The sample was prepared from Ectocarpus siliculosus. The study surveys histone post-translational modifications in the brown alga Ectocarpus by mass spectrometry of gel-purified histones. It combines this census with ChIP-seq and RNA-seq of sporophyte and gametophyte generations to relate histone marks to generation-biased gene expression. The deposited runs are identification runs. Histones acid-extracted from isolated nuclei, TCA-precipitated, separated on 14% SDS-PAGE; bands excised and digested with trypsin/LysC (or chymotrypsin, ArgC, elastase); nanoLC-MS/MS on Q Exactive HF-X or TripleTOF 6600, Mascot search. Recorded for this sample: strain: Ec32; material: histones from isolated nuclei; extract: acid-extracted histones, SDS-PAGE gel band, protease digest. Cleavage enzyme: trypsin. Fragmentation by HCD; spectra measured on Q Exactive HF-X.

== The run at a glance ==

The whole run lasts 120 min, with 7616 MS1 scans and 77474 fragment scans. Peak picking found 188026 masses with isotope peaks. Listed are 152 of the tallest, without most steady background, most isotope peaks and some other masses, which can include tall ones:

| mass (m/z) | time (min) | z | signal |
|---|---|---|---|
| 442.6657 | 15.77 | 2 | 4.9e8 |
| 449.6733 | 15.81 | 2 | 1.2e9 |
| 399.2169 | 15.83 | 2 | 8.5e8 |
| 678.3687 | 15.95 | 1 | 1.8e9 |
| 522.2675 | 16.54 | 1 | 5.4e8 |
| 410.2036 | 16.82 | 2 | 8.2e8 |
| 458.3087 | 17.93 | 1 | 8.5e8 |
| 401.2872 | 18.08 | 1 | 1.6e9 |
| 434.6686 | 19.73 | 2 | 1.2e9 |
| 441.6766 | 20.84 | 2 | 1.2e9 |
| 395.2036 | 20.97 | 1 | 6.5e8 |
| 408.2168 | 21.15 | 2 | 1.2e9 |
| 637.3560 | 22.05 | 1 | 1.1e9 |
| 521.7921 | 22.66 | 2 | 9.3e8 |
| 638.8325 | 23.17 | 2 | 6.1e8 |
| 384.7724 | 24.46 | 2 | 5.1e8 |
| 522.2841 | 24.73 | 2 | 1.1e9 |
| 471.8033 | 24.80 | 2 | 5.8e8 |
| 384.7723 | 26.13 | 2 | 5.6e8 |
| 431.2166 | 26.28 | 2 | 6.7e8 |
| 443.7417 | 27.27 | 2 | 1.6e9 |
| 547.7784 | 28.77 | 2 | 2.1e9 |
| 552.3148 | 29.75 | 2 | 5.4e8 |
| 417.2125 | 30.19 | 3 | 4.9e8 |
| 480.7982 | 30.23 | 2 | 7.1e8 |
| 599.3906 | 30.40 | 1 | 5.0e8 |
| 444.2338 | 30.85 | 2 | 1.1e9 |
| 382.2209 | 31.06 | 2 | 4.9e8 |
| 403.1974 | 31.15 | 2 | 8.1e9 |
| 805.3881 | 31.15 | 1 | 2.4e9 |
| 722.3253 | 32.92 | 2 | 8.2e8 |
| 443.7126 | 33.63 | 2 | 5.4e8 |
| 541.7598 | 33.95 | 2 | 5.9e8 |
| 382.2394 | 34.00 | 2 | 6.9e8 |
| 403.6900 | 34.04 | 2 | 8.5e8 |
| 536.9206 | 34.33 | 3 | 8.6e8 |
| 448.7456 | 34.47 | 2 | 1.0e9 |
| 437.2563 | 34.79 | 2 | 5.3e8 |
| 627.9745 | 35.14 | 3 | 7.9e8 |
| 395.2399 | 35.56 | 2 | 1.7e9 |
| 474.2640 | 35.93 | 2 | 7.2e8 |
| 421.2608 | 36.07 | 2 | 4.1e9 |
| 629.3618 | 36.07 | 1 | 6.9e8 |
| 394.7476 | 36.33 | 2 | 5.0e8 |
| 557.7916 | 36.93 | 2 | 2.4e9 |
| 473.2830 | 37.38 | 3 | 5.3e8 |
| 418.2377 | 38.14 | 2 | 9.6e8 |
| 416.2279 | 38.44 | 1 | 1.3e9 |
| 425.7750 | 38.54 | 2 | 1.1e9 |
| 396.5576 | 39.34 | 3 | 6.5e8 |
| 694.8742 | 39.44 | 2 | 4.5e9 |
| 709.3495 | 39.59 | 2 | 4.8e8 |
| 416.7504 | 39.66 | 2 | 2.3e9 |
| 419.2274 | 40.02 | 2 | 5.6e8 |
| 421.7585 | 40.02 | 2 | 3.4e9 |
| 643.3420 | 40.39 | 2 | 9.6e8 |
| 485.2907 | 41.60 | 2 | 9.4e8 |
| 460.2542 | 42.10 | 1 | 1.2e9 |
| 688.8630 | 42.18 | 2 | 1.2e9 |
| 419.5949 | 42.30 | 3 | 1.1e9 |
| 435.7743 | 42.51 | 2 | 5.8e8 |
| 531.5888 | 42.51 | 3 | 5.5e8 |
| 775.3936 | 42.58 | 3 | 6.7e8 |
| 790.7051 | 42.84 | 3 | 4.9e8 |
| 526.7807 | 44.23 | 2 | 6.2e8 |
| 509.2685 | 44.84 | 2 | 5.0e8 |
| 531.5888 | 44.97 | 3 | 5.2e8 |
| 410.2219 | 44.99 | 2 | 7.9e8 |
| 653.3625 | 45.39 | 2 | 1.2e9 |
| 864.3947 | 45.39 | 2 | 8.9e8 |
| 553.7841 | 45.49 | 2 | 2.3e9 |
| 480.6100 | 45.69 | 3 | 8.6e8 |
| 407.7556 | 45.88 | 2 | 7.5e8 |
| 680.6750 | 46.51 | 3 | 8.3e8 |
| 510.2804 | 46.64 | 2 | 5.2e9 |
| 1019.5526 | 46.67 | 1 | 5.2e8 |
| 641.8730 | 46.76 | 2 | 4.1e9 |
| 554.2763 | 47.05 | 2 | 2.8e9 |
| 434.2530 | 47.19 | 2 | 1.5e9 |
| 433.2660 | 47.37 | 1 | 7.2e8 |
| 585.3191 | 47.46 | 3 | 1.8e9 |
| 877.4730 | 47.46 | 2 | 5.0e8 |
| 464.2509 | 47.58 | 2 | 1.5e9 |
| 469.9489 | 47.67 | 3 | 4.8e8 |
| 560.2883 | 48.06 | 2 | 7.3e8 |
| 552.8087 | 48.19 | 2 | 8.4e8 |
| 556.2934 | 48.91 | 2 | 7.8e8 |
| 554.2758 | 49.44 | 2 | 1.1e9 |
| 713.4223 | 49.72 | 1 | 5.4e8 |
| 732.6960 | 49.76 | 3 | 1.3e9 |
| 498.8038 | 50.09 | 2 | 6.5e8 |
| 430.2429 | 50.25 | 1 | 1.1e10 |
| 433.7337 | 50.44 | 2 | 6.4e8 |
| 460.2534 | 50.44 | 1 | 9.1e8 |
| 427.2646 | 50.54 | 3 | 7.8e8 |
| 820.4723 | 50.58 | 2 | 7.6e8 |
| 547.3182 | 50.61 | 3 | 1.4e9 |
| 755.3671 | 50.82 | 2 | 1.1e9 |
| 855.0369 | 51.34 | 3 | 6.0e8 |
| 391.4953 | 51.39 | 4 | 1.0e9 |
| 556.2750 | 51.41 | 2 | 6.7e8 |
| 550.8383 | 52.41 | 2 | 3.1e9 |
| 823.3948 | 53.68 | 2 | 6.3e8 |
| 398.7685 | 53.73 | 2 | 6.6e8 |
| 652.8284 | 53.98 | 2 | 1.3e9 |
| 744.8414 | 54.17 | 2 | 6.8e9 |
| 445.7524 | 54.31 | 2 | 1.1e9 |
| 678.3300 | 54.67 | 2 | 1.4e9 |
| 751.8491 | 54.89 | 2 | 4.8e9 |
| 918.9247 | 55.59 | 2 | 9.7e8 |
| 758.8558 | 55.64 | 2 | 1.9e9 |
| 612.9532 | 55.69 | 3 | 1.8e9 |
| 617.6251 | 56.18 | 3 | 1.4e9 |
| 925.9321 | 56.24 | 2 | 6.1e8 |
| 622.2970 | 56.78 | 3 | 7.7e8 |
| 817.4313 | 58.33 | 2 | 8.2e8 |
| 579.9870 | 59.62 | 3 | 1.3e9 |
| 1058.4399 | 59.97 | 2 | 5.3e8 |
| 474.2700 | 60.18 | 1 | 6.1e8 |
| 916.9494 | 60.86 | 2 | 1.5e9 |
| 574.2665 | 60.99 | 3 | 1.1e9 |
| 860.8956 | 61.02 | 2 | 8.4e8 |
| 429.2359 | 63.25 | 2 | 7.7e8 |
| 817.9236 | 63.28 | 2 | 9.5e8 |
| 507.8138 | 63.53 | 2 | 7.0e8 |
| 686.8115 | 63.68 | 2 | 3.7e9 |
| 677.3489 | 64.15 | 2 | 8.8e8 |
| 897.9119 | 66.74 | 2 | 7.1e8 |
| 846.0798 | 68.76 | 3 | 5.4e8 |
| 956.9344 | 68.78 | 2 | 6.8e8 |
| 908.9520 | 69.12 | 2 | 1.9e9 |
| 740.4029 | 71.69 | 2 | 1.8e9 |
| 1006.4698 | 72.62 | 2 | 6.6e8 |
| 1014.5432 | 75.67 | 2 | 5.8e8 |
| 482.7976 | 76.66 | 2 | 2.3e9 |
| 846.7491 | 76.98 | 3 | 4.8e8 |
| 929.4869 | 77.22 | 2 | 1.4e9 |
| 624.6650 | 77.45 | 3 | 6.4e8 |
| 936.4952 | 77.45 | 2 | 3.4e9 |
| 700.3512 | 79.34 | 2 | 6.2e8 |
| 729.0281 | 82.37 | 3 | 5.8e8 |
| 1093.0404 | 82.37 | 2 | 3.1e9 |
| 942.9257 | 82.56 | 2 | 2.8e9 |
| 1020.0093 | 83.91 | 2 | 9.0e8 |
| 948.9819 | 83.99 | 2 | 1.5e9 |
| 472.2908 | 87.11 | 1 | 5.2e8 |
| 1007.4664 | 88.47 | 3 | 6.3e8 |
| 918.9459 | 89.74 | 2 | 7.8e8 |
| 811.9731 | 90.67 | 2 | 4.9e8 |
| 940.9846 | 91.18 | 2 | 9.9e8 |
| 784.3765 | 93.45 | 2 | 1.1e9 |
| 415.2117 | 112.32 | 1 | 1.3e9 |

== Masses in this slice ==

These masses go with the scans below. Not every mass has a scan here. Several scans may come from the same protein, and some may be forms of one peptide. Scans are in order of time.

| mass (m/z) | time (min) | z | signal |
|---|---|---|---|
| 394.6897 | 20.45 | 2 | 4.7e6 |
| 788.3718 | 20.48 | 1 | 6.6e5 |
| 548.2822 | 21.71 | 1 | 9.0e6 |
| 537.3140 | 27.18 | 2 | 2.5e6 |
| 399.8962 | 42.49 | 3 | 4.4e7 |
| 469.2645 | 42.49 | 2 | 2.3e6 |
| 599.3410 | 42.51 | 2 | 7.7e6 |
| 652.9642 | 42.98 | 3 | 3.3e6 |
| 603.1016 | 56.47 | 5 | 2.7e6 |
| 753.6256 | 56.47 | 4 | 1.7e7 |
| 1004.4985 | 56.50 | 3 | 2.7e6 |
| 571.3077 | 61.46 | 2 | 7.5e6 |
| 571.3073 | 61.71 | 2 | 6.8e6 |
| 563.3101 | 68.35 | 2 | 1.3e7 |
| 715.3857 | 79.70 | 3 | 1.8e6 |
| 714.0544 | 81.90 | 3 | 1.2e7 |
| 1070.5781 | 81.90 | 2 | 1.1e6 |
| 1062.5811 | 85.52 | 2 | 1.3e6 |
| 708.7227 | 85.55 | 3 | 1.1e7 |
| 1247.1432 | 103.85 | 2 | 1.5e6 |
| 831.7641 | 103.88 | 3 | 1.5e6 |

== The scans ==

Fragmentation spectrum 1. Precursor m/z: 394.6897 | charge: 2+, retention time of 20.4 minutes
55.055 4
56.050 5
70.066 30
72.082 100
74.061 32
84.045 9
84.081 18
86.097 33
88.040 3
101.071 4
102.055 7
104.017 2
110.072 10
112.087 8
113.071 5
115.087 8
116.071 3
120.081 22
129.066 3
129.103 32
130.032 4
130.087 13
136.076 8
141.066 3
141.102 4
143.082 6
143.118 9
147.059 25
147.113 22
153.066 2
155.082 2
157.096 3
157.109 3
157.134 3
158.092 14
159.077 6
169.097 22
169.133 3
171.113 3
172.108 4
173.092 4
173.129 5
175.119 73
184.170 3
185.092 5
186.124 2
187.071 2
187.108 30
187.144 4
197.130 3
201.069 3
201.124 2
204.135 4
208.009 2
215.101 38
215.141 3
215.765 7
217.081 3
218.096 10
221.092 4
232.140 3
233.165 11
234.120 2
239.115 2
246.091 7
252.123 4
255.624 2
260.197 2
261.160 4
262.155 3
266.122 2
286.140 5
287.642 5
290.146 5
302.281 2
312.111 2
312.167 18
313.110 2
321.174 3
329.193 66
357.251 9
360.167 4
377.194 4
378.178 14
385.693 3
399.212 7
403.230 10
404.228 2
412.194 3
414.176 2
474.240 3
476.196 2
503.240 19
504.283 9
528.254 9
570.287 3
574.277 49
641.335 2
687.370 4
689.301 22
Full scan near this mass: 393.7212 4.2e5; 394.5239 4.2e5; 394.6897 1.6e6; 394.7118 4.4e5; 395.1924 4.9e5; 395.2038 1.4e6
Putative IDs: {"VDAC(+71.04)PGR": "90%"}
Fragment assignments:
70.066  imm. P
72.082  imm. V
88.040  imm. D
112.087  imm. R-17
155.082  int(PG)
157.109  y1-18
158.092  y1-17
159.077  int(DA-28)
175.119  y1
187.071  int(DA)
187.108  a2
215.101  b2
218.096  int(AC(+71.04)-28)
232.140  y2
246.091  int(AC(+71.04))
252.123  y4^2
286.140  b3
287.642  y5^2
312.167  y3-17
329.193  y3
503.240  y4
574.277  y5
689.301  y6

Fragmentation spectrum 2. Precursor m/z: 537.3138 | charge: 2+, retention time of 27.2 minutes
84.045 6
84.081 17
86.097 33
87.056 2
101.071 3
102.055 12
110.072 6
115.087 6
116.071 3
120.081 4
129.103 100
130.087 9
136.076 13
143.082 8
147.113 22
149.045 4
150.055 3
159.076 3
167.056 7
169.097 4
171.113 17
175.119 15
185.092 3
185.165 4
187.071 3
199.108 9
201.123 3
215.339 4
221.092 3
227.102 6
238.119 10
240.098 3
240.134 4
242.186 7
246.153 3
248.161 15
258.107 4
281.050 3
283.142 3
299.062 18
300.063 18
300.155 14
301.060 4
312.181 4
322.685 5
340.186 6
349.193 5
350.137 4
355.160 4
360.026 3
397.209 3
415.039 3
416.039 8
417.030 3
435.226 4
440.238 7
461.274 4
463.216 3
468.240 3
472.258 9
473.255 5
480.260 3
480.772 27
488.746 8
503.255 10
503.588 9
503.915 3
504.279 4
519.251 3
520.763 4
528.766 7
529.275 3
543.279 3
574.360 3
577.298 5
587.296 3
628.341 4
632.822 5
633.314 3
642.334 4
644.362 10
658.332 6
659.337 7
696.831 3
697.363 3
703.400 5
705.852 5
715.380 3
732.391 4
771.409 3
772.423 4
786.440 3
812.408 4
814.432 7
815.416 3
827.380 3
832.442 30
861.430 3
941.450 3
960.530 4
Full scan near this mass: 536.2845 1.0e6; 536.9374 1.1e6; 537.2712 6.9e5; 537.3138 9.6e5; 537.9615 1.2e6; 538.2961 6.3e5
Putative IDs: {"IKEEINSIK": "99%"}
Fragment assignments:
84.045  imm. E-18
84.081  imm. K-17
86.097  imm. L/I
87.056  imm. N
102.055  imm. E
129.103  y1-18
130.087  y1-17
147.113  y1
242.186  b2
461.274  y4
472.258  y8-17^2
480.772  y8^2
574.360  y5
703.400  y6
786.440  a7
814.432  b7
815.416  y7-17
832.442  y7
960.530  y8

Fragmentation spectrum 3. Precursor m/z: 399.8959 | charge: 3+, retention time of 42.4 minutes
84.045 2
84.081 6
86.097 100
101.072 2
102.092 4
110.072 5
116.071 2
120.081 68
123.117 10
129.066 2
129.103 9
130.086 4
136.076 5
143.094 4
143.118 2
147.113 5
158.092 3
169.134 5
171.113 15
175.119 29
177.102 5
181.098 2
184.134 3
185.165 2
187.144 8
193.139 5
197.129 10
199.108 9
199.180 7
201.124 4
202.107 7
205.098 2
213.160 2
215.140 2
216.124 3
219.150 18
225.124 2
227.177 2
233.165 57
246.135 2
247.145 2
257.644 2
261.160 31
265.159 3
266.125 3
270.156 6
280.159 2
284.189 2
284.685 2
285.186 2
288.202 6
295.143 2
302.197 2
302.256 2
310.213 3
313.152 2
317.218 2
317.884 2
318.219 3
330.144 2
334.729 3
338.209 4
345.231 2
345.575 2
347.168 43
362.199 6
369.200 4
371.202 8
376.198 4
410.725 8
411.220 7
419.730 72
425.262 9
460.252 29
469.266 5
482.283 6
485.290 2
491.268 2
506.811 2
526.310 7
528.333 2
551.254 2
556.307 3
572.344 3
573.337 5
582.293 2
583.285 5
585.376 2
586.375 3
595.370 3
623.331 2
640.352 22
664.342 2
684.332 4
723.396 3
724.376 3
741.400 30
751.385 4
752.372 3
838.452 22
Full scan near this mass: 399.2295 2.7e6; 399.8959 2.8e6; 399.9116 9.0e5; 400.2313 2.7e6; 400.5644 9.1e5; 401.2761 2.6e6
Putative IDs: {"LFVPTNTHIR": "99%"}
Fragment assignments:
86.097  imm. L/I
110.072  imm. H
120.081  imm. F
158.092  y1-17
169.134  int(VP-28)
171.113  int(PT-28)
175.119  y1
181.098  int(PT-18)
197.129  int(VP)
199.108  int(PT)
219.150  int(FV-28)
233.165  a2
247.145  int(FV)
261.160  b2
288.202  y2
295.143  int(PTN-18)
313.152  int(PTN)
362.199  y6-18^2
371.202  y6^2
410.725  y7-18^2
411.220  y7-17^2
419.730  y7^2
425.262  y3
469.266  y8^2
526.310  y4
551.254  int(PTNTH)
623.331  y5-17
640.352  y5
664.342  int(PTNTHI)
723.396  y6-18
724.376  y6-17
741.400  y6
838.452  y7

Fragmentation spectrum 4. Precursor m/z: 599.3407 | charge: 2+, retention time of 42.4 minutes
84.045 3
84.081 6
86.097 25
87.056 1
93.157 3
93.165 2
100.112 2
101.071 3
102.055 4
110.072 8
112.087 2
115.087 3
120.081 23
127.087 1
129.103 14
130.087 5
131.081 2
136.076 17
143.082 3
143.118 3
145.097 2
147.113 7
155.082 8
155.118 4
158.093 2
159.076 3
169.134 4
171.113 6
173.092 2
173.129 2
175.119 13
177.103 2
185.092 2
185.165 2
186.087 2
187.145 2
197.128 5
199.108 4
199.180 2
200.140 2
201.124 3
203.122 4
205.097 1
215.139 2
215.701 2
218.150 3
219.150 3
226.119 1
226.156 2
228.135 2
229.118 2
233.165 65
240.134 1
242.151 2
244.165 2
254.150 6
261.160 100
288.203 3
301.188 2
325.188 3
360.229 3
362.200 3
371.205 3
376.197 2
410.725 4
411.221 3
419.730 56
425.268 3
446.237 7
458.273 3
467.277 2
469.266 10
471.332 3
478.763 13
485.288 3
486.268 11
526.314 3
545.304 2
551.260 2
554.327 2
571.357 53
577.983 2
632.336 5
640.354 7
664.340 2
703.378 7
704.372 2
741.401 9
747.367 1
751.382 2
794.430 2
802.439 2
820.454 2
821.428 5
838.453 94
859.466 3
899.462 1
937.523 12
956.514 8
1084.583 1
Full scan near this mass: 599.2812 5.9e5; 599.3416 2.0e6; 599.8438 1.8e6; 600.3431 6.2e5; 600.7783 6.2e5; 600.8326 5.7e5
The same neutral mass as scan 3, at another charge and at about the same time. Recurring here: that scan's y2, y4, y5, y6, y6^2, y7, y7^2 and y8^2.
Putative IDs: {"LFVPTNTHIR": "99%"}
Fragment assignments:
86.097  imm. L/I
87.056  imm. N
110.072  imm. H
112.087  imm. R-17
120.081  imm. F
158.093  y1-17
169.134  int(VP-28)
171.113  int(PT-28)
175.119  y1
197.128  int(VP)
199.108  int(PT)
233.165  a2
261.160  b2
288.203  y2
360.229  b3
362.200  y6-18^2
371.205  y6^2
410.725  y7-18^2
411.221  y7-17^2
419.730  y7^2
469.266  y8^2
526.314  y4
551.260  int(PTNTH)
640.354  y5
664.340  int(PTNTHI)
741.401  y6
821.428  y7-17
838.453  y7
937.523  y8
1084.583  y9

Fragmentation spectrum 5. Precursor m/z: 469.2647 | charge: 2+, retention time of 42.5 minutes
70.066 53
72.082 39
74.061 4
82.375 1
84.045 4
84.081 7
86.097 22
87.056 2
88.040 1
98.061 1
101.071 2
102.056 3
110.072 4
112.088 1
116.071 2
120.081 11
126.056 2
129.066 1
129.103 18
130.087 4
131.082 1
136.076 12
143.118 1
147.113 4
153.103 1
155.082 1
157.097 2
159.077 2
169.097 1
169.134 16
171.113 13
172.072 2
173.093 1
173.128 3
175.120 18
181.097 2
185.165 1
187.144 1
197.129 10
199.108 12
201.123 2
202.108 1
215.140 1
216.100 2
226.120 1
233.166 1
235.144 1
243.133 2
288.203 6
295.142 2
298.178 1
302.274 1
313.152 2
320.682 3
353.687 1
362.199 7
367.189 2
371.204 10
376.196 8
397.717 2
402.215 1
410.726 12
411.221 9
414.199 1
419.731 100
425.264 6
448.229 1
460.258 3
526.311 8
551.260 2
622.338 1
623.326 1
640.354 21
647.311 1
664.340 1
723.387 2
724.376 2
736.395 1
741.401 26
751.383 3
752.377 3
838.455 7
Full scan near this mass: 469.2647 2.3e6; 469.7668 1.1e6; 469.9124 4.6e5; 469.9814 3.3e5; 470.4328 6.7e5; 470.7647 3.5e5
Against scan 3, this peptide measures about 260.15 Da lighter. The two peak together, so the shorter may have broken off the longer in the ion source. The peaks in common include scan 3's y2, y3, y4, y5, y6, y6^2, y7 and y7^2.
Putative IDs: {"VPTNTHIR": "99%"}
Fragment assignments:
70.066  imm. P
72.082  imm. V
74.061  imm. T
86.097  imm. L/I
87.056  imm. N
110.072  imm. H
112.088  imm. R-17
169.134  a2
171.113  int(PT-28)
175.120  y1
181.097  int(PT-18)
197.129  b2
199.108  int(PT)
216.100  int(TN)
288.203  y2
295.142  int(PTN-18)
298.178  b3
313.152  int(PTN)
320.682  y5^2
362.199  y6-18^2
371.204  y6^2
410.726  y7-18^2
411.221  y7-17^2
414.199  int(PTNT)
419.731  y7^2
425.264  y3
460.258  p-18^2
526.311  y4
551.260  int(PTNTH)
622.338  y5-18
623.326  y5-17
640.354  y5
664.340  int(PTNTHI)
723.387  y6-18
724.376  y6-17
741.401  y6
838.455  y7

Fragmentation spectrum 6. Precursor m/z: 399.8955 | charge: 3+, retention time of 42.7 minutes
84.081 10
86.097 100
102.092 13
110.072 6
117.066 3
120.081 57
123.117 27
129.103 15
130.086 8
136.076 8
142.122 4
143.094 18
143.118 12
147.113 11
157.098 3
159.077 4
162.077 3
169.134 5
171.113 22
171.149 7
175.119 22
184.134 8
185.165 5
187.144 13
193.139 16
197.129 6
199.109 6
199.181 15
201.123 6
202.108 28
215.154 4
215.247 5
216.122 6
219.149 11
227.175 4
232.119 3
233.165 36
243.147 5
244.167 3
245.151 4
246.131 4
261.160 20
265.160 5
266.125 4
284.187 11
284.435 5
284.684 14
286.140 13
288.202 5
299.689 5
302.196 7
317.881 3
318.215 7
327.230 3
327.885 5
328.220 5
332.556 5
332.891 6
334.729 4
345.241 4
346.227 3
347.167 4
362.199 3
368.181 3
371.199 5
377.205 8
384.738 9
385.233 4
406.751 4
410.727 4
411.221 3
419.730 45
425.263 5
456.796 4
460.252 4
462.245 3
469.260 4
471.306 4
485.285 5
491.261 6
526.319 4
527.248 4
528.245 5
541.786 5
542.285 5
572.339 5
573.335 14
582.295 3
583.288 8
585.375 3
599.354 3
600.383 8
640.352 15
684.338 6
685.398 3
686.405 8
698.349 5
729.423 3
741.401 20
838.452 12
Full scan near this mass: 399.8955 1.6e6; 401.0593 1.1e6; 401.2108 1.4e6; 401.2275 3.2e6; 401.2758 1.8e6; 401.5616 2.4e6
Same precursor as scan 3 and at about the same time. The peaks in common include scan 3's y1, y2, y3, y5, y6, y7, y7^2 and y8^2.
Putative IDs: {"LFVPTNTHIR": "99%"}
Fragment assignments:
86.097  imm. L/I
110.072  imm. H
120.081  imm. F
175.119  y1
233.165  a2
243.147  b2-18
261.160  b2
288.202  y2
362.199  y6-18^2
410.727  y7-18^2
411.221  y7-17^2
419.730  y7^2
425.263  y3
469.260  y8^2
640.352  y5
741.401  y6
838.452  y7

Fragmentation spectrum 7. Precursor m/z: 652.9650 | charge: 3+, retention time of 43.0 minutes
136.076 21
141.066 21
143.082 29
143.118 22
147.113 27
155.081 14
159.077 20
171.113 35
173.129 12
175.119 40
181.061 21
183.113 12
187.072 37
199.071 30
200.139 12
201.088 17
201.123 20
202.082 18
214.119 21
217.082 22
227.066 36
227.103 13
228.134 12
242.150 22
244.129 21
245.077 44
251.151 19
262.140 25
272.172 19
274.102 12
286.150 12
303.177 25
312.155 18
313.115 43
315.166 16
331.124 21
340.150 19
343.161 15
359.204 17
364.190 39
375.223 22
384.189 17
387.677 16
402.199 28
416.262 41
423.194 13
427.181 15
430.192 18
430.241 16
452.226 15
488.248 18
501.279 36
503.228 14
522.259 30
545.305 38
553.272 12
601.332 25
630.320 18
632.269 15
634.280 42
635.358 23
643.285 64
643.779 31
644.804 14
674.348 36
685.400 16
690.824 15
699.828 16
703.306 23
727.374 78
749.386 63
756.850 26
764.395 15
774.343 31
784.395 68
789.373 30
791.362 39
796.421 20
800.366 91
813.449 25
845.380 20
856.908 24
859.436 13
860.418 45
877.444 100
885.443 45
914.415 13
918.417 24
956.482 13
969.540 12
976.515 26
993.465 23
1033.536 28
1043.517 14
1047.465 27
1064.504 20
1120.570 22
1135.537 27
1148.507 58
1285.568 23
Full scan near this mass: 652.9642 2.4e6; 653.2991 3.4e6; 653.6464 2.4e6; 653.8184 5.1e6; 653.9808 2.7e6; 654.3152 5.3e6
Putative IDs: {"EDLSNIHTEEDEEIQR": "99%"}
Fragment assignments:
175.119  y1
217.082  a2
227.066  b2-18
245.077  b2
286.150  y2-17
303.177  y2
315.166  int(LSN)
340.150  b3-18
416.262  y3
427.181  b4-18
452.226  int(SNIH)
545.305  y4
634.280  y10-18^2
643.285  y10^2
674.348  y5
690.824  y11-18^2
699.828  y11^2
756.850  y12^2
789.373  y6
791.362  b7-18
800.366  y13^2
856.908  y14^2
914.415  y15^2
918.417  y7
1047.465  y8
1148.507  y9
1285.568  y10
Likely interfering peptide: ADSGVQNLM(+15.99)LDK [z=2] - y1 147.113, b2 187.072, y2 262.140, b3 274.102, b4 331.124, y3 375.223, b5 430.192, y4 522.259, y6 749.386, y7 877.444, y8 976.515, y9 1033.536, y10 1120.570

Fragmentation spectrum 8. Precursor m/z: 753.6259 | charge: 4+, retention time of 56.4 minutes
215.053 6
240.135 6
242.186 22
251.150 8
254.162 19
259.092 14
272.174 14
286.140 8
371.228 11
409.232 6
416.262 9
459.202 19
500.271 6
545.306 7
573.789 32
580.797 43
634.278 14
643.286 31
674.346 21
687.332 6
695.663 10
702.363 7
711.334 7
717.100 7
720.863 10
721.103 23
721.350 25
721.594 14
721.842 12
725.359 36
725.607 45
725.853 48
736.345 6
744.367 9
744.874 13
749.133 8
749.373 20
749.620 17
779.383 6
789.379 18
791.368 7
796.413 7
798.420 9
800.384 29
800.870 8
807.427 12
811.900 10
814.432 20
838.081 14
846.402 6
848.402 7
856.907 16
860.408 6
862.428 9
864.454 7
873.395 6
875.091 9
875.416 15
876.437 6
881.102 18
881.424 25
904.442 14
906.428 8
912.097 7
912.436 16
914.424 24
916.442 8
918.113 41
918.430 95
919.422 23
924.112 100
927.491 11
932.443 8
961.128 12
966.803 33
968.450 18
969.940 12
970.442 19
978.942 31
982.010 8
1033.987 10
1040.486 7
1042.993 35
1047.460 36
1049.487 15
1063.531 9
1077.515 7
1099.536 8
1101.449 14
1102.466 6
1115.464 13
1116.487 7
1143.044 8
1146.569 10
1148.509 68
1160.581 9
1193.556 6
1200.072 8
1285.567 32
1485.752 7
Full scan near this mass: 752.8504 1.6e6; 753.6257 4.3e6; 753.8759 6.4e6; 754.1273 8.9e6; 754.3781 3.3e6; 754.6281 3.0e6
Compared with scan 7, this peptide measures about 1054.60 Da heavier. The peaks in common include that scan's y6, y7, y8, y9, y10, y10^2, y14^2 and y15^2.
Putative IDs: {"IKEEINSIKEDLSNIHTEEDEEIQR": "99%"}
Fragment assignments:
242.186  b2
251.150  int(IH)
259.092  int(EE)
371.228  b3
416.262  y3
500.271  b4
545.306  y4
634.278  y10-18^2
643.286  y10^2
674.346  y5
695.663  y17^3
725.359  y24^4
725.607  y24^4 isotope
725.853  y24^4 2nd isotope
749.133  p-18^4
749.373  p-17^4
749.620  p-17^4 isotope
789.379  y6
791.368  y13-18^2
796.413  b7-18
798.420  b14-18^2
800.384  y20^3
807.427  b14^2
814.432  b7
838.081  y21^3
848.402  y14-17^2
856.907  y14^2
881.102  y22^3
914.424  y15^2
918.430  y7
924.112  y23^3
966.803  y24^3
969.940  y16-18^2
970.442  y16-17^2
978.942  y16^2
1033.987  y17-18^2
1042.993  y17^2
1047.460  y8
1099.536  y18^2
1143.044  y19^2
1148.509  y9
1160.581  b20-18^2
1200.072  y20^2
1285.567  y10

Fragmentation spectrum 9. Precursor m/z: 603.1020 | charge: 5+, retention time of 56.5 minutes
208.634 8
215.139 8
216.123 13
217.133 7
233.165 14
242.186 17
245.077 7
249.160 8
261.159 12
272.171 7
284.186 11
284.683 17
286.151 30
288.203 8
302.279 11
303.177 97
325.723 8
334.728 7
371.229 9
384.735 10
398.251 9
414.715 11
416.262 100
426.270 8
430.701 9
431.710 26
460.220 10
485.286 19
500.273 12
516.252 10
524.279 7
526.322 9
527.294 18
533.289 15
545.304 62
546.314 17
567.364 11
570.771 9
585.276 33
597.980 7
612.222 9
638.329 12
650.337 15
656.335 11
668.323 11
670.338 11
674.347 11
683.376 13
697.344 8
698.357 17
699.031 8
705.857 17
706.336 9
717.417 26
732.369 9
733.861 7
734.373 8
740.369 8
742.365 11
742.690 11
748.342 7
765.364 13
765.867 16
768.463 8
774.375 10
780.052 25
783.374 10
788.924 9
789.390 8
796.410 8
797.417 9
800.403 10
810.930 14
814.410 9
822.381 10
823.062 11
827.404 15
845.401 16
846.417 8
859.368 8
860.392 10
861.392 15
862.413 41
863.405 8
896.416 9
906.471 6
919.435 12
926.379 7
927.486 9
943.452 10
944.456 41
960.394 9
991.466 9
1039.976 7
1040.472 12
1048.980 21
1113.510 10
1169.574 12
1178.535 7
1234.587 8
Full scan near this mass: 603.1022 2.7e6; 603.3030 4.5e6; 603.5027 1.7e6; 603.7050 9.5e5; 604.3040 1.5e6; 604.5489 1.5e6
Same neutral mass as scan 8, at another charge and at about the same time. The peaks in common include scan 8's b2, b3, b4, y3, y4 and y5.
Putative IDs: {"IKEEINSIKEDLSNIHTEEDEEIQR": "90%"}
Fragment assignments:
208.634  y3^2
242.186  b2
286.151  y2-17
303.177  y2
371.229  b3
398.251  y3-18
416.262  y3
500.273  b4
527.294  y4-18
545.304  y4
650.337  b11^2
656.335  y5-18
674.347  y5
748.342  y12-17^2
780.052  b20^3
823.062  b21^3
1169.574  b20^2

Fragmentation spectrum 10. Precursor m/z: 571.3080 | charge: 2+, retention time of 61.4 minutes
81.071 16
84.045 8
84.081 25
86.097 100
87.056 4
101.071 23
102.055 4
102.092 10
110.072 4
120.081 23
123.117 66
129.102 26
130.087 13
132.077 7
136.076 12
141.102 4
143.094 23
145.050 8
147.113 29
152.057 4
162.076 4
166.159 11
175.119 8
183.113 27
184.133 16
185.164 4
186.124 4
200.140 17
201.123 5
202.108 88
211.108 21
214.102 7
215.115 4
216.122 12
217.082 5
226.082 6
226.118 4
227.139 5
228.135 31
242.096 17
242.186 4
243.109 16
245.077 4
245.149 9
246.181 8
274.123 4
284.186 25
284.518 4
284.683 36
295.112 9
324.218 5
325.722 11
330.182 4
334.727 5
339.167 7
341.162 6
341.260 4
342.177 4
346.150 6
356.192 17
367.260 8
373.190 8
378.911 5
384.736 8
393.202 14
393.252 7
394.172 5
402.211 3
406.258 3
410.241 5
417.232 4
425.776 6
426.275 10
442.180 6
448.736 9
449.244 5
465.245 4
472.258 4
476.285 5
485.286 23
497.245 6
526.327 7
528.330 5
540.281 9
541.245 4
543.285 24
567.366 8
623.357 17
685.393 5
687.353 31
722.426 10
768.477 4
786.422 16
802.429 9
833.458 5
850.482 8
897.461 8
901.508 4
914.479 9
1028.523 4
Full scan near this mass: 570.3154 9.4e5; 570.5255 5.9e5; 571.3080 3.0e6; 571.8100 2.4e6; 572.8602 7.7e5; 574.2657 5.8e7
Putative IDs: {"LNQVFM(+15.99)FVK": "99%"}
Fragment assignments:
84.045  imm. Q-17
84.081  imm. K-17
86.097  imm. L/I
87.056  imm. N
101.071  imm. Q
120.081  imm. F
129.102  y1-18
130.087  y1-17
147.113  y1
200.140  a2
211.108  b2-17
228.135  b2
246.181  y2
339.167  b3-17
342.177  int(NQV)
356.192  b3
393.252  y3
442.180  int(FM(+15.99)F)
476.285  y4-64
540.281  y4
541.245  int(VFM(+15.99)F)
623.357  y5-64
687.353  y5
722.426  y6-64
786.422  y6
850.482  y7-64
897.461  y7-17
914.479  y7
1028.523  y8

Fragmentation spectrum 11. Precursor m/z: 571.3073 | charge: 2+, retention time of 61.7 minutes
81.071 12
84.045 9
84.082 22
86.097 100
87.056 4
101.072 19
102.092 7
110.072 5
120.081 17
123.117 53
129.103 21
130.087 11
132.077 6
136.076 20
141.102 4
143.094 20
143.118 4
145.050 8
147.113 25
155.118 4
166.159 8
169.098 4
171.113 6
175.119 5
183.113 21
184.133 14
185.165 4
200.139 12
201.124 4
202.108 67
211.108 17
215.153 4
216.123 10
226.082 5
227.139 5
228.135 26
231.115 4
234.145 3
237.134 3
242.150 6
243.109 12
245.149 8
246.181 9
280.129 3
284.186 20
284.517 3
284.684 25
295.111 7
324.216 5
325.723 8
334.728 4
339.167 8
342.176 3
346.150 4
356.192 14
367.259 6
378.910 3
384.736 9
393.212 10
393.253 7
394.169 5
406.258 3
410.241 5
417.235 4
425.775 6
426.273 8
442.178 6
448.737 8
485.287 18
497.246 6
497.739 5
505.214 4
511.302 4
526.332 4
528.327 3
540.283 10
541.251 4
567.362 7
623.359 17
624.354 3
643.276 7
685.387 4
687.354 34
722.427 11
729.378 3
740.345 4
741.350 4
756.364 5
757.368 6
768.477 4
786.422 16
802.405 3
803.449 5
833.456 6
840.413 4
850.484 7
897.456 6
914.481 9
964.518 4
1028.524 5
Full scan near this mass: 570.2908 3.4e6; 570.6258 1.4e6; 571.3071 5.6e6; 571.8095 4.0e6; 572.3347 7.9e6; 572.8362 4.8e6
Same precursor as scan 10 and at about the same time. Recurring here: scan 10's y1, y2, y3, y4, y5, y6, y7 and y8.
Putative IDs: {"LNQVFM(+15.99)FVK": "99%"}
Fragment assignments:
84.045  imm. Q-17
84.082  imm. K-17
86.097  imm. L/I
87.056  imm. N
101.072  imm. Q
120.081  imm. F
129.103  y1-18
130.087  y1-17
147.113  y1
200.139  a2
211.108  b2-17
228.135  b2
246.181  y2
339.167  b3-17
342.176  int(NQV)
356.192  b3
393.253  y3
442.178  int(FM(+15.99)F)
540.283  y4
541.251  int(VFM(+15.99)F)
623.359  y5-64
687.354  y5
722.427  y6-64
786.422  y6
850.484  y7-64
897.456  y7-17
914.481  y7
1028.524  y8

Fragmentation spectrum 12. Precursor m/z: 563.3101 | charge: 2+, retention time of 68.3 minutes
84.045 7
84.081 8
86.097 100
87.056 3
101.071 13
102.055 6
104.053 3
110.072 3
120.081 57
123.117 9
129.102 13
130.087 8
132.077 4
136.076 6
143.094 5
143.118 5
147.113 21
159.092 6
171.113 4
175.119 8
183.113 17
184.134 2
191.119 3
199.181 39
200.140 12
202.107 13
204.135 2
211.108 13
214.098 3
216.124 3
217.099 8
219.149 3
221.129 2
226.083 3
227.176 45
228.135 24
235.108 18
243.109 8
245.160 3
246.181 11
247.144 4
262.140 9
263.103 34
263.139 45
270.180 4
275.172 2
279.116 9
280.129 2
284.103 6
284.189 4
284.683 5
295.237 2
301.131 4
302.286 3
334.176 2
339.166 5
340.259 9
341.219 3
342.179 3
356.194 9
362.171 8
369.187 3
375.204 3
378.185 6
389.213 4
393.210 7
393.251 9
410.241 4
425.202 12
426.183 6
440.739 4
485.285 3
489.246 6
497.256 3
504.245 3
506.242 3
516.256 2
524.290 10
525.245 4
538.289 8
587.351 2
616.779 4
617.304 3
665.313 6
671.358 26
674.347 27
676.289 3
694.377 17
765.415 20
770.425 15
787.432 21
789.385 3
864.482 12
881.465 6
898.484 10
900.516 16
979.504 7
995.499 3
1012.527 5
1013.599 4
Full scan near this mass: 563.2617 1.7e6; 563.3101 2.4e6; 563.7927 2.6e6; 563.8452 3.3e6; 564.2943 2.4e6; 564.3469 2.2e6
Compared with scan 11, this peptide measures about 15.99 Da lighter. Recurring here: scan 11's b2, b3, y1, y2 and y3. Moved by the same mass: scan 11's y4 to 524.290, y5 to 671.358, y6 to 770.425, y7 to 898.484, y8 to 1012.527.
Putative IDs: {"LNQVFMFVK": "99%"}
Fragment assignments:
84.045  imm. Q-17
84.081  imm. K-17
86.097  imm. L/I
87.056  imm. N
101.071  imm. Q
104.053  imm. M
120.081  imm. F
129.102  y1-18
130.087  y1-17
147.113  y1
200.140  a2
211.108  b2-17
228.135  b2
246.181  y2
339.166  b3-17
342.179  int(NQV)
356.194  b3
375.204  int(QVF)
378.185  int(VFM)
393.251  y3
426.183  int(FMF)
489.246  int(NQVF)
506.242  int(QVFM)
524.290  y4
671.358  y5
770.425  y6
881.465  y7-17
898.484  y7
979.504  b8
995.499  y8-17
1012.527  y8
Likely interfering peptide: LLLLGLDNAGK [z=2] - y2 204.135, b2 227.176, y3 275.172, b3 340.259, y4 389.213, y5 504.245, y7 674.347, y8 787.432, y9 900.516, y10 1013.599

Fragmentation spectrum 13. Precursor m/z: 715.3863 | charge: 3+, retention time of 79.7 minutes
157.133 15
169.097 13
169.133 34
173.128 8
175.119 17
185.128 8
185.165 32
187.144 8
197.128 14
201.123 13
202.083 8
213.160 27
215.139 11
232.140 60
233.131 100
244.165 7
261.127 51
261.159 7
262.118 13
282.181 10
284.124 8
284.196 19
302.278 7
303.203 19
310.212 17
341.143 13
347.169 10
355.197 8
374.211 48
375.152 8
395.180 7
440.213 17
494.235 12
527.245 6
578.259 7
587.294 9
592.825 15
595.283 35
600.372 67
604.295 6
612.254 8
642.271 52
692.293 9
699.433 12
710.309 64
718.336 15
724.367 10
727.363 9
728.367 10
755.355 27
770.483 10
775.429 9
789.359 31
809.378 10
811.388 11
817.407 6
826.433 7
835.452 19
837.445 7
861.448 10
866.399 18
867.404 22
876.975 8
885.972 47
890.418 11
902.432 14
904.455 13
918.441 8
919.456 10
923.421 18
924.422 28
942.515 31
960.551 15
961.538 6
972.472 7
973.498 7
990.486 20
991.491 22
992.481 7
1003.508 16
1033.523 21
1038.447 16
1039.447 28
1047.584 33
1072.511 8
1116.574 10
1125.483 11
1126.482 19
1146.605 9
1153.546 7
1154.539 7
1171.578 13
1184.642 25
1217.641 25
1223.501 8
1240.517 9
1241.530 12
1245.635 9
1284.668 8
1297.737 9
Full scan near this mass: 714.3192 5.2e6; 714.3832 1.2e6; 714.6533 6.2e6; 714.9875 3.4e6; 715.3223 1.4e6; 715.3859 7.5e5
Putative IDs: {"M(+15.99)LITSADVLHSW(+3.99)AVPSLGVK": "90%"}
Fragment assignments:
197.128  b2-64
233.131  a2
261.127  b2
303.203  y3
310.212  b3-64
355.197  int(AVPS)
374.211  b3
375.152  int(TSAD)
592.825  y11^2
600.372  y6
699.433  y7
770.483  y8
835.452  y16^2
876.975  y17-18^2
885.972  y17^2
942.515  y18^2
960.551  y9
1047.584  y10
1184.642  y11
1297.737  y12

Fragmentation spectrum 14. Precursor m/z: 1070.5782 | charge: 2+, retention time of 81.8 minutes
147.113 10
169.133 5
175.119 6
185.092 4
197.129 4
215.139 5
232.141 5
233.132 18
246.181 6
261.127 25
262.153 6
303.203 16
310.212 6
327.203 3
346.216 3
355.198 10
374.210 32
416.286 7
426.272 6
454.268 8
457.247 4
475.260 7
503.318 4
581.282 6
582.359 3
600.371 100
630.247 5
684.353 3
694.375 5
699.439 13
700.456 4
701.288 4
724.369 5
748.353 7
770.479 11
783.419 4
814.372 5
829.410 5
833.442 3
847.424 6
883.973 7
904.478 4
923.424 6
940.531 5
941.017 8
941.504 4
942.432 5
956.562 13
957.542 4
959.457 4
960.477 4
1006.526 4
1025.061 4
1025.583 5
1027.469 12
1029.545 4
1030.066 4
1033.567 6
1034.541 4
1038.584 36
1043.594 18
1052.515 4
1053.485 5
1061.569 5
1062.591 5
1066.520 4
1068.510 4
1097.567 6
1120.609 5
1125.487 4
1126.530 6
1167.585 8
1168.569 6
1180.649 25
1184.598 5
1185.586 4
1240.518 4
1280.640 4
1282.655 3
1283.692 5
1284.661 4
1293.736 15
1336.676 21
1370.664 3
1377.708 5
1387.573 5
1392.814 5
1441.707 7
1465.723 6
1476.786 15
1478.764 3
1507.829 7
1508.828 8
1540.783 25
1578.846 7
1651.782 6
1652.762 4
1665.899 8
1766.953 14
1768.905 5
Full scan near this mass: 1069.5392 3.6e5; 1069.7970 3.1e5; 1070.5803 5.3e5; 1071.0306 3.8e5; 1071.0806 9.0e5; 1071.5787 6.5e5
Against scan 13, this peptide measures about 4.00 Da lighter. Recurring here: that scan's b2, b3, y3, y6, y7 and y8. Moved by the same mass, divided by the ion's charge: that scan's y9 to 956.562, y10 to 1043.594, y11 to 1180.649, y12 to 1293.736, y17^2 to 883.973.
Putative IDs: {"M(+15.99)LITSADVLHSWAVPSLGVK": "99%"}
Fragment assignments:
147.113  y1
185.092  int(PS)
197.129  b2-64
215.139  int(IT)
233.132  a2
246.181  y2
261.127  b2
303.203  y3
310.212  b3-64
346.216  a3
355.198  int(AVPS)
374.210  b3
416.286  y4
454.268  int(PSLGV)
457.247  b4-18
475.260  b4
503.318  y5
582.359  y6-18
600.371  y6
684.353  b7-64
699.439  y7
748.353  b7
770.479  y8
783.419  b8-64
829.410  b8-18
847.424  b8
883.973  y17^2
956.562  y9
1025.583  y10-18
1033.567  b10-64
1038.584  p-64^2
1043.594  y10
1061.569  p-18^2
1097.567  b10
1180.649  y11
1184.598  b11
1293.736  y12
1370.664  b12
1377.708  b13-64
1392.814  y13
1441.707  b13
1476.786  b14-64
1507.829  y14
1508.828  y14 isotope
1540.783  b14
1665.899  y16
1766.953  y17

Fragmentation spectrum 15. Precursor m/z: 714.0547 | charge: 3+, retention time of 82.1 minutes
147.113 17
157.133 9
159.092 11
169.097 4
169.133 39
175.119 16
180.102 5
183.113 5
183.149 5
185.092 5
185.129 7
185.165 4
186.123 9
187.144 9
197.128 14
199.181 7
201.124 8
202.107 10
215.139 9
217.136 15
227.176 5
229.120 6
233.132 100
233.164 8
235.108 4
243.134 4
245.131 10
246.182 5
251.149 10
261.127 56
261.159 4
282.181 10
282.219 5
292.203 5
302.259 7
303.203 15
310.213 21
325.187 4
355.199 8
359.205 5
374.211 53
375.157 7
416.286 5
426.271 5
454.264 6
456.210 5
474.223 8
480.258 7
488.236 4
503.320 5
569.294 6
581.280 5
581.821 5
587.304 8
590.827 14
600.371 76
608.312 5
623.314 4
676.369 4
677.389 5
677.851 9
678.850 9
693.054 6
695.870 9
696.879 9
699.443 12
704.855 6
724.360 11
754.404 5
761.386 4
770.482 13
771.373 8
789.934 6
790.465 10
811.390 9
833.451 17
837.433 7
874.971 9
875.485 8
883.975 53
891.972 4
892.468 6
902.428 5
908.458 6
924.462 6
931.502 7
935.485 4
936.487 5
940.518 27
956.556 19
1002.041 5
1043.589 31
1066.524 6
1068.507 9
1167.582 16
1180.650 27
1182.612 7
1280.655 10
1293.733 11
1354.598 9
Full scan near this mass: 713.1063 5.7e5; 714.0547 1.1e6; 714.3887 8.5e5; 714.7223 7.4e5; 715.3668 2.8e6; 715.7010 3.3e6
The same neutral mass as scan 14, in a different charge state and at about the same time. Recurring here: scan 14's y6, y7, y8, y9, y10, y11, y12 and y17^2.
Putative IDs: {"M(+15.99)LITSADVLHSWAVPSLGVK": "99%"}
Fragment assignments:
147.113  y1
159.092  imm. W
183.113  int(SL-18)
185.092  int(PS)
187.144  int(IT-28)
197.128  b2-64
199.181  int(LI-28)
201.124  int(SL)
215.139  int(IT)
227.176  int(LI)
233.132  a2
246.182  y2
251.149  int(LH)
261.127  b2
303.203  y3
310.213  b3-64
355.199  int(AVPS)
374.211  b3
416.286  y4
454.264  int(PSLGV)
503.320  y5
581.821  y11-18^2
590.827  y11^2
600.371  y6
699.443  y7
770.482  y8
789.934  y15^2
833.451  y16^2
874.971  y17-18^2
883.975  y17^2
940.518  y18^2
956.556  y9
1043.589  y10
1180.650  y11
1293.733  y12

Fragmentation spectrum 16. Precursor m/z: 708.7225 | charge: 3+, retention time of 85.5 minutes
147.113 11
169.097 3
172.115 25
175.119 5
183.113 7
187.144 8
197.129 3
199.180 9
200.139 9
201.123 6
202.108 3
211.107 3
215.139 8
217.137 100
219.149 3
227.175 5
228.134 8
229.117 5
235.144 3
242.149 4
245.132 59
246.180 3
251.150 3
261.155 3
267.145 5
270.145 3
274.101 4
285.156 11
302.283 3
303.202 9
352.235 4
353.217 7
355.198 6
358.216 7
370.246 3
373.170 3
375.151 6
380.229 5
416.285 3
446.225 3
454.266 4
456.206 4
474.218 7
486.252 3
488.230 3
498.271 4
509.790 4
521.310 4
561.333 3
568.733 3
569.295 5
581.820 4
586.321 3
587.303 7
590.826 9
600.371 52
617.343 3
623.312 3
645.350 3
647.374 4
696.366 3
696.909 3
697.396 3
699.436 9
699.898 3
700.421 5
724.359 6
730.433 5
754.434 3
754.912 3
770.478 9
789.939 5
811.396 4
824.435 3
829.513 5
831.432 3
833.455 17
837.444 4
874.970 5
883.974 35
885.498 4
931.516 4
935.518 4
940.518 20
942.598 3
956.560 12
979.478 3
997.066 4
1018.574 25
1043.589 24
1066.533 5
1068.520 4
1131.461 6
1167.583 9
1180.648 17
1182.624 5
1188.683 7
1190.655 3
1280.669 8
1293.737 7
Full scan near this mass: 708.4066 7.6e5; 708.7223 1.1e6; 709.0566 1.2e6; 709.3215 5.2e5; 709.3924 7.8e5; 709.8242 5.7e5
Compared with scan 14, this peptide measures about 16.00 Da lighter. Recurring here: that scan's y6, y7, y8, y9, y10, y11, y12 and y17^2. Shifted by that mass: that scan's b2 to 245.132, b3 to 358.216, b8 to 831.432.
Putative IDs: {"MLITSADVLHSWAVPSLGVK": "99%"}
Fragment assignments:
147.113  y1
183.113  int(SL-18)
187.144  int(IT-28)
197.129  int(VP)
199.180  int(LI-28)
201.123  int(SL)
215.139  int(IT)
217.137  a2
227.175  int(LI)
245.132  b2
246.180  y2
251.150  int(LH)
274.101  int(SAD)
303.202  y3
355.198  int(AVPS)
358.216  b3
373.170  int(SADV)
375.151  int(TSAD)
416.285  y4
454.266  int(PSLGV)
581.820  y11-18^2
590.826  y11^2
600.371  y6
617.343  b6
647.374  y12^2
696.909  y13^2
699.436  y7
770.478  y8
789.939  y15^2
824.435  y16-18^2
831.432  b8
833.455  y16^2
874.970  y17-18^2
883.974  y17^2
931.516  y18-18^2
940.518  y18^2
956.560  y9
997.066  y19^2
1043.589  y10
1180.648  y11
1293.737  y12

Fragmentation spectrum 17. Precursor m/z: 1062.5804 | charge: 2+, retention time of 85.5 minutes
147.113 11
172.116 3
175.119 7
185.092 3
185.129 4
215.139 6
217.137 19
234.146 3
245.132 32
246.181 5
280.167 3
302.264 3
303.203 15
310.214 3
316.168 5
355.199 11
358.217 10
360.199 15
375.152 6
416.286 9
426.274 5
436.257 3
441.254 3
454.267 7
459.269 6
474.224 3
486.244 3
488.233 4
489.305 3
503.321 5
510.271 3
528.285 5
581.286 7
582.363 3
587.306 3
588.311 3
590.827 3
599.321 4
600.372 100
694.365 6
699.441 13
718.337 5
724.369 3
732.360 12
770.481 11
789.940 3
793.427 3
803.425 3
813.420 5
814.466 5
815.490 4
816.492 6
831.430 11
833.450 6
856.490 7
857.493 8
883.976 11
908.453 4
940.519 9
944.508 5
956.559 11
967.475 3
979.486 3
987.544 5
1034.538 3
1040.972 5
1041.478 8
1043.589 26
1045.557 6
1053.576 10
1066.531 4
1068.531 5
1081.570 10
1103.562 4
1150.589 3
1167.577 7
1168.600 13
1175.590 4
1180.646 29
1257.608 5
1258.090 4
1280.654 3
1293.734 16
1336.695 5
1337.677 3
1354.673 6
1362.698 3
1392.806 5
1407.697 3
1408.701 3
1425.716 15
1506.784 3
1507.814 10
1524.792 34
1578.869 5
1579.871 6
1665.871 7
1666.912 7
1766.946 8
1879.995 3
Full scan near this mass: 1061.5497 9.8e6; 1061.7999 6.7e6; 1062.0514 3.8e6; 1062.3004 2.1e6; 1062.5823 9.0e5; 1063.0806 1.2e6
Same neutral mass as scan 16, at another charge and at about the same time. The peaks in common include scan 16's y10, y11, y11^2, y12, y15^2, y16^2, y17^2 and y18^2.
Putative IDs: {"MLITSADVLHSWAVPSLGVK": "99%"}
Fragment assignments:
147.113  y1
185.092  int(PS)
215.139  int(IT)
217.137  a2
245.132  b2
246.181  y2
303.203  y3
355.199  int(AVPS)
358.217  b3
375.152  int(TSAD)
416.286  y4
441.254  b4-18
454.267  int(PSLGV)
459.269  b4
503.321  y5
528.285  b5-18
582.363  y6-18
590.827  y11^2
599.321  b6-18
600.372  y6
699.441  y7
732.360  b7
770.481  y8
789.940  y15^2
813.420  b8-18
831.430  b8
833.450  y16^2
883.976  y17^2
940.519  y18^2
944.508  b9
956.559  y9
1043.589  y10
1053.576  p-18^2
1081.570  b10
1150.589  b11-18
1168.600  b11
1180.646  y11
1293.734  y12
1354.673  b12
1392.806  y13
1407.697  b13-18
1408.701  b13-18 isotope
1425.716  b13
1506.784  b14-18
1507.814  y14
1524.792  b14
1578.869  y15
1579.871  y15 isotope
1766.946  y17

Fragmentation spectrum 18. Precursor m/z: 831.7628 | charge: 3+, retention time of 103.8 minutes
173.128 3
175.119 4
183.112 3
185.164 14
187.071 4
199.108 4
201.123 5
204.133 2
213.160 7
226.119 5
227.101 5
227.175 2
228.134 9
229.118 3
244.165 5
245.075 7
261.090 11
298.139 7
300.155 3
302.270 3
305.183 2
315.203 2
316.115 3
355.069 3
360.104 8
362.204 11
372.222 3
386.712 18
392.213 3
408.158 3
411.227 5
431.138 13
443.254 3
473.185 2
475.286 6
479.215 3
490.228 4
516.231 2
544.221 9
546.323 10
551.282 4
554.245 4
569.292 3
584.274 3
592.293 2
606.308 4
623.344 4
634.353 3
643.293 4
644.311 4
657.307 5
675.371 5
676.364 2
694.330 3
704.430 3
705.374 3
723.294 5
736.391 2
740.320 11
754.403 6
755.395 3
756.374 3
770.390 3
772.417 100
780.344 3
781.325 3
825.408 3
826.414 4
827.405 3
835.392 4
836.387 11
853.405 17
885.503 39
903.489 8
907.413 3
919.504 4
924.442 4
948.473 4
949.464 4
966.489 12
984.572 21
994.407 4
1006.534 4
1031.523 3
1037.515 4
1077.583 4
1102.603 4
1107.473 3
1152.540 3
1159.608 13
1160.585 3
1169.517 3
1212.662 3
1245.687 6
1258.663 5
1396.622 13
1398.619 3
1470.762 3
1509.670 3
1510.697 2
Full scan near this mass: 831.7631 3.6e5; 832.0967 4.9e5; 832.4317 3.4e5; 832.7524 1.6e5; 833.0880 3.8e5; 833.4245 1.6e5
Putative IDs: {"INFDSYLIADEDLVIPEALGTGK": "99%"}
Fragment assignments:
185.164  int(LV-28)
187.071  int(AD)
199.108  int(PE-28)
201.123  int(DL-28)
204.133  y2
213.160  int(LV)
227.101  int(PE)
227.175  int(LI)
228.134  b2
229.118  int(DL)
245.075  int(DE)
298.139  int(PEA)
300.155  int(IAD)
305.183  y3
316.115  int(ADE)
360.104  int(DED)
362.204  y4
386.712  y8^2
431.138  int(ADED)
443.254  y9^2
473.185  int(DEDL)
475.286  y5
479.215  int(DSYL)
490.228  b4
546.323  y6
569.292  int(PEALGT)
675.371  y7
723.294  b6-17
740.320  b6
754.403  y8-18
755.395  y8-17
772.417  y8
825.408  a7
835.392  b7-18
836.387  b7-17
853.405  b7
885.503  y9
948.473  b8-18
949.464  b8-17
966.489  b8
984.572  y10
1037.515  b9
1152.540  b10
1396.622  b12

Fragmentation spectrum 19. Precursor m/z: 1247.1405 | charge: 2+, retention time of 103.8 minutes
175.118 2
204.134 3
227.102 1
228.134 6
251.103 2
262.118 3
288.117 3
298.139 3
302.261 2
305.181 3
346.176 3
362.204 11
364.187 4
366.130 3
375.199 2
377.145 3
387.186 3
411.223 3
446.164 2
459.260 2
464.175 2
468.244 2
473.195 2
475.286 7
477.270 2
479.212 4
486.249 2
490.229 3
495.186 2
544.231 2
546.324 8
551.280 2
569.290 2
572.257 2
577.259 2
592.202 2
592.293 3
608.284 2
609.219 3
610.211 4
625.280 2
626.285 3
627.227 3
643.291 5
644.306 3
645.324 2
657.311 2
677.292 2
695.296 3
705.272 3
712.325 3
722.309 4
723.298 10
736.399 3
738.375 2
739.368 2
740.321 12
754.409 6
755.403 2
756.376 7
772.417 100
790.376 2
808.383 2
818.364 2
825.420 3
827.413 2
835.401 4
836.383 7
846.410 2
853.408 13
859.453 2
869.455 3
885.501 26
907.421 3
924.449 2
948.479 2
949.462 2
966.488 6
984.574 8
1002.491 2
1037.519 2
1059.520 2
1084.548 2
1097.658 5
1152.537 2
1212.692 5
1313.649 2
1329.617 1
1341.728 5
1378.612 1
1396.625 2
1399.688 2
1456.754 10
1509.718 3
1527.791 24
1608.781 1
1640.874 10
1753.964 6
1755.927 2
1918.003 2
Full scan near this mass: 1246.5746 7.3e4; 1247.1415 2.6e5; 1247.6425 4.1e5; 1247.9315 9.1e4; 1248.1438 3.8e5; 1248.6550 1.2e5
Same neutral mass as scan 18, in a different charge state and at about the same time. Recurring here: scan 18's y2, y3, y4, y5, y6, y8, y9 and y10.
Putative IDs: {"INFDSYLIADEDLVIPEALGTGK": "99%"}
Fragment assignments:
204.134  y2
227.102  int(PE)
228.134  b2
251.103  int(SY)
262.118  int(NF)
298.139  int(PEA)
305.181  y3
346.176  int(SYL-18)
362.204  y4
364.187  int(SYL)
366.130  int(DSY)
375.199  b3
377.145  int(NFD)
411.223  int(IPEA)
464.175  int(NFDS)
468.244  int(PEALG)
473.195  b4-17
475.286  y5
477.270  int(SYLI)
479.212  int(DSYL)
490.229  b4
546.324  y6
569.290  int(PEALGT)
577.259  b5
712.325  a6
722.309  b6-18
723.298  b6-17
740.321  b6
754.409  y8-18
755.403  y8-17
772.417  y8
835.401  b7-18
836.383  b7-17
853.408  b7
885.501  y9
948.479  b8-18
949.462  b8-17
966.488  b8
984.574  y10
1037.519  b9
1097.658  y11
1152.537  b10
1212.692  y12
1341.728  y13
1378.612  b12-18
1396.625  b12
1456.754  y14
1509.718  b13
1527.791  y15
1608.781  b14
1640.874  y16
1753.964  y17

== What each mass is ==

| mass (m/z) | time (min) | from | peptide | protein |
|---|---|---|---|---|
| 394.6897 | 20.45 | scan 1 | VDAC(+71.04)PGR | cox2 |
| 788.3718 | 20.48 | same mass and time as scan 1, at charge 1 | VDAC(+71.04)PGR | cox2 |
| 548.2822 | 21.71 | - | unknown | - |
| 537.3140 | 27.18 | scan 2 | IKEEINSIK | cox2 |
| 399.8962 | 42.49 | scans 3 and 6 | LFVPTNTHIR | cox2 |
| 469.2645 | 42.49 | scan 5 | VPTNTHIR | cox2 |
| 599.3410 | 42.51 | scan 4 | LFVPTNTHIR | cox2 |
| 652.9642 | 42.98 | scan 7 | EDLSNIHTEEDEEIQR | cox2 |
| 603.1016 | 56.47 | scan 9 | IKEEINSIKEDLSNIHTEEDEEIQR | cox2 |
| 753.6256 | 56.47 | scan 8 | IKEEINSIKEDLSNIHTEEDEEIQR | cox2 |
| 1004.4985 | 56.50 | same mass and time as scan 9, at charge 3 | IKEEINSIKEDLSNIHTEEDEEIQR | cox2 |
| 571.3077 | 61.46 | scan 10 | LNQVFM(+15.99)FVK | cox2 |
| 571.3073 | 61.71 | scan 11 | LNQVFM(+15.99)FVK | cox2 |
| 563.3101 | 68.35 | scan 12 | LNQVFMFVK | cox2 |
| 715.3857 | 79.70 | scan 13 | M(+15.99)LITSADVLHSW(+3.99)AVPSLGVK | cox2 |
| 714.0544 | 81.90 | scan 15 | M(+15.99)LITSADVLHSWAVPSLGVK | cox2 |
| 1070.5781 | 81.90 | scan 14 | M(+15.99)LITSADVLHSWAVPSLGVK | cox2 |
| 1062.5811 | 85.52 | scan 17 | MLITSADVLHSWAVPSLGVK | cox2 |
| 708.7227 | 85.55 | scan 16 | MLITSADVLHSWAVPSLGVK | cox2 |
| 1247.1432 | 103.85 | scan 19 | INFDSYLIADEDLVIPEALGTGK | cox2 |
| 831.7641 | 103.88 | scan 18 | INFDSYLIADEDLVIPEALGTGK | cox2 |

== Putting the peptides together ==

- Scans 1, 2, 3, 4, 5, 6, 7, 8, 9, 10, 11, 12, 13, 14, 15, 16, 17, 18 and 19: 9 peptides of cytochrome-c oxidase (cox2, E6ZES9). These scans cover residues 1131-1178 and 1192-1237 of its 1279 residues.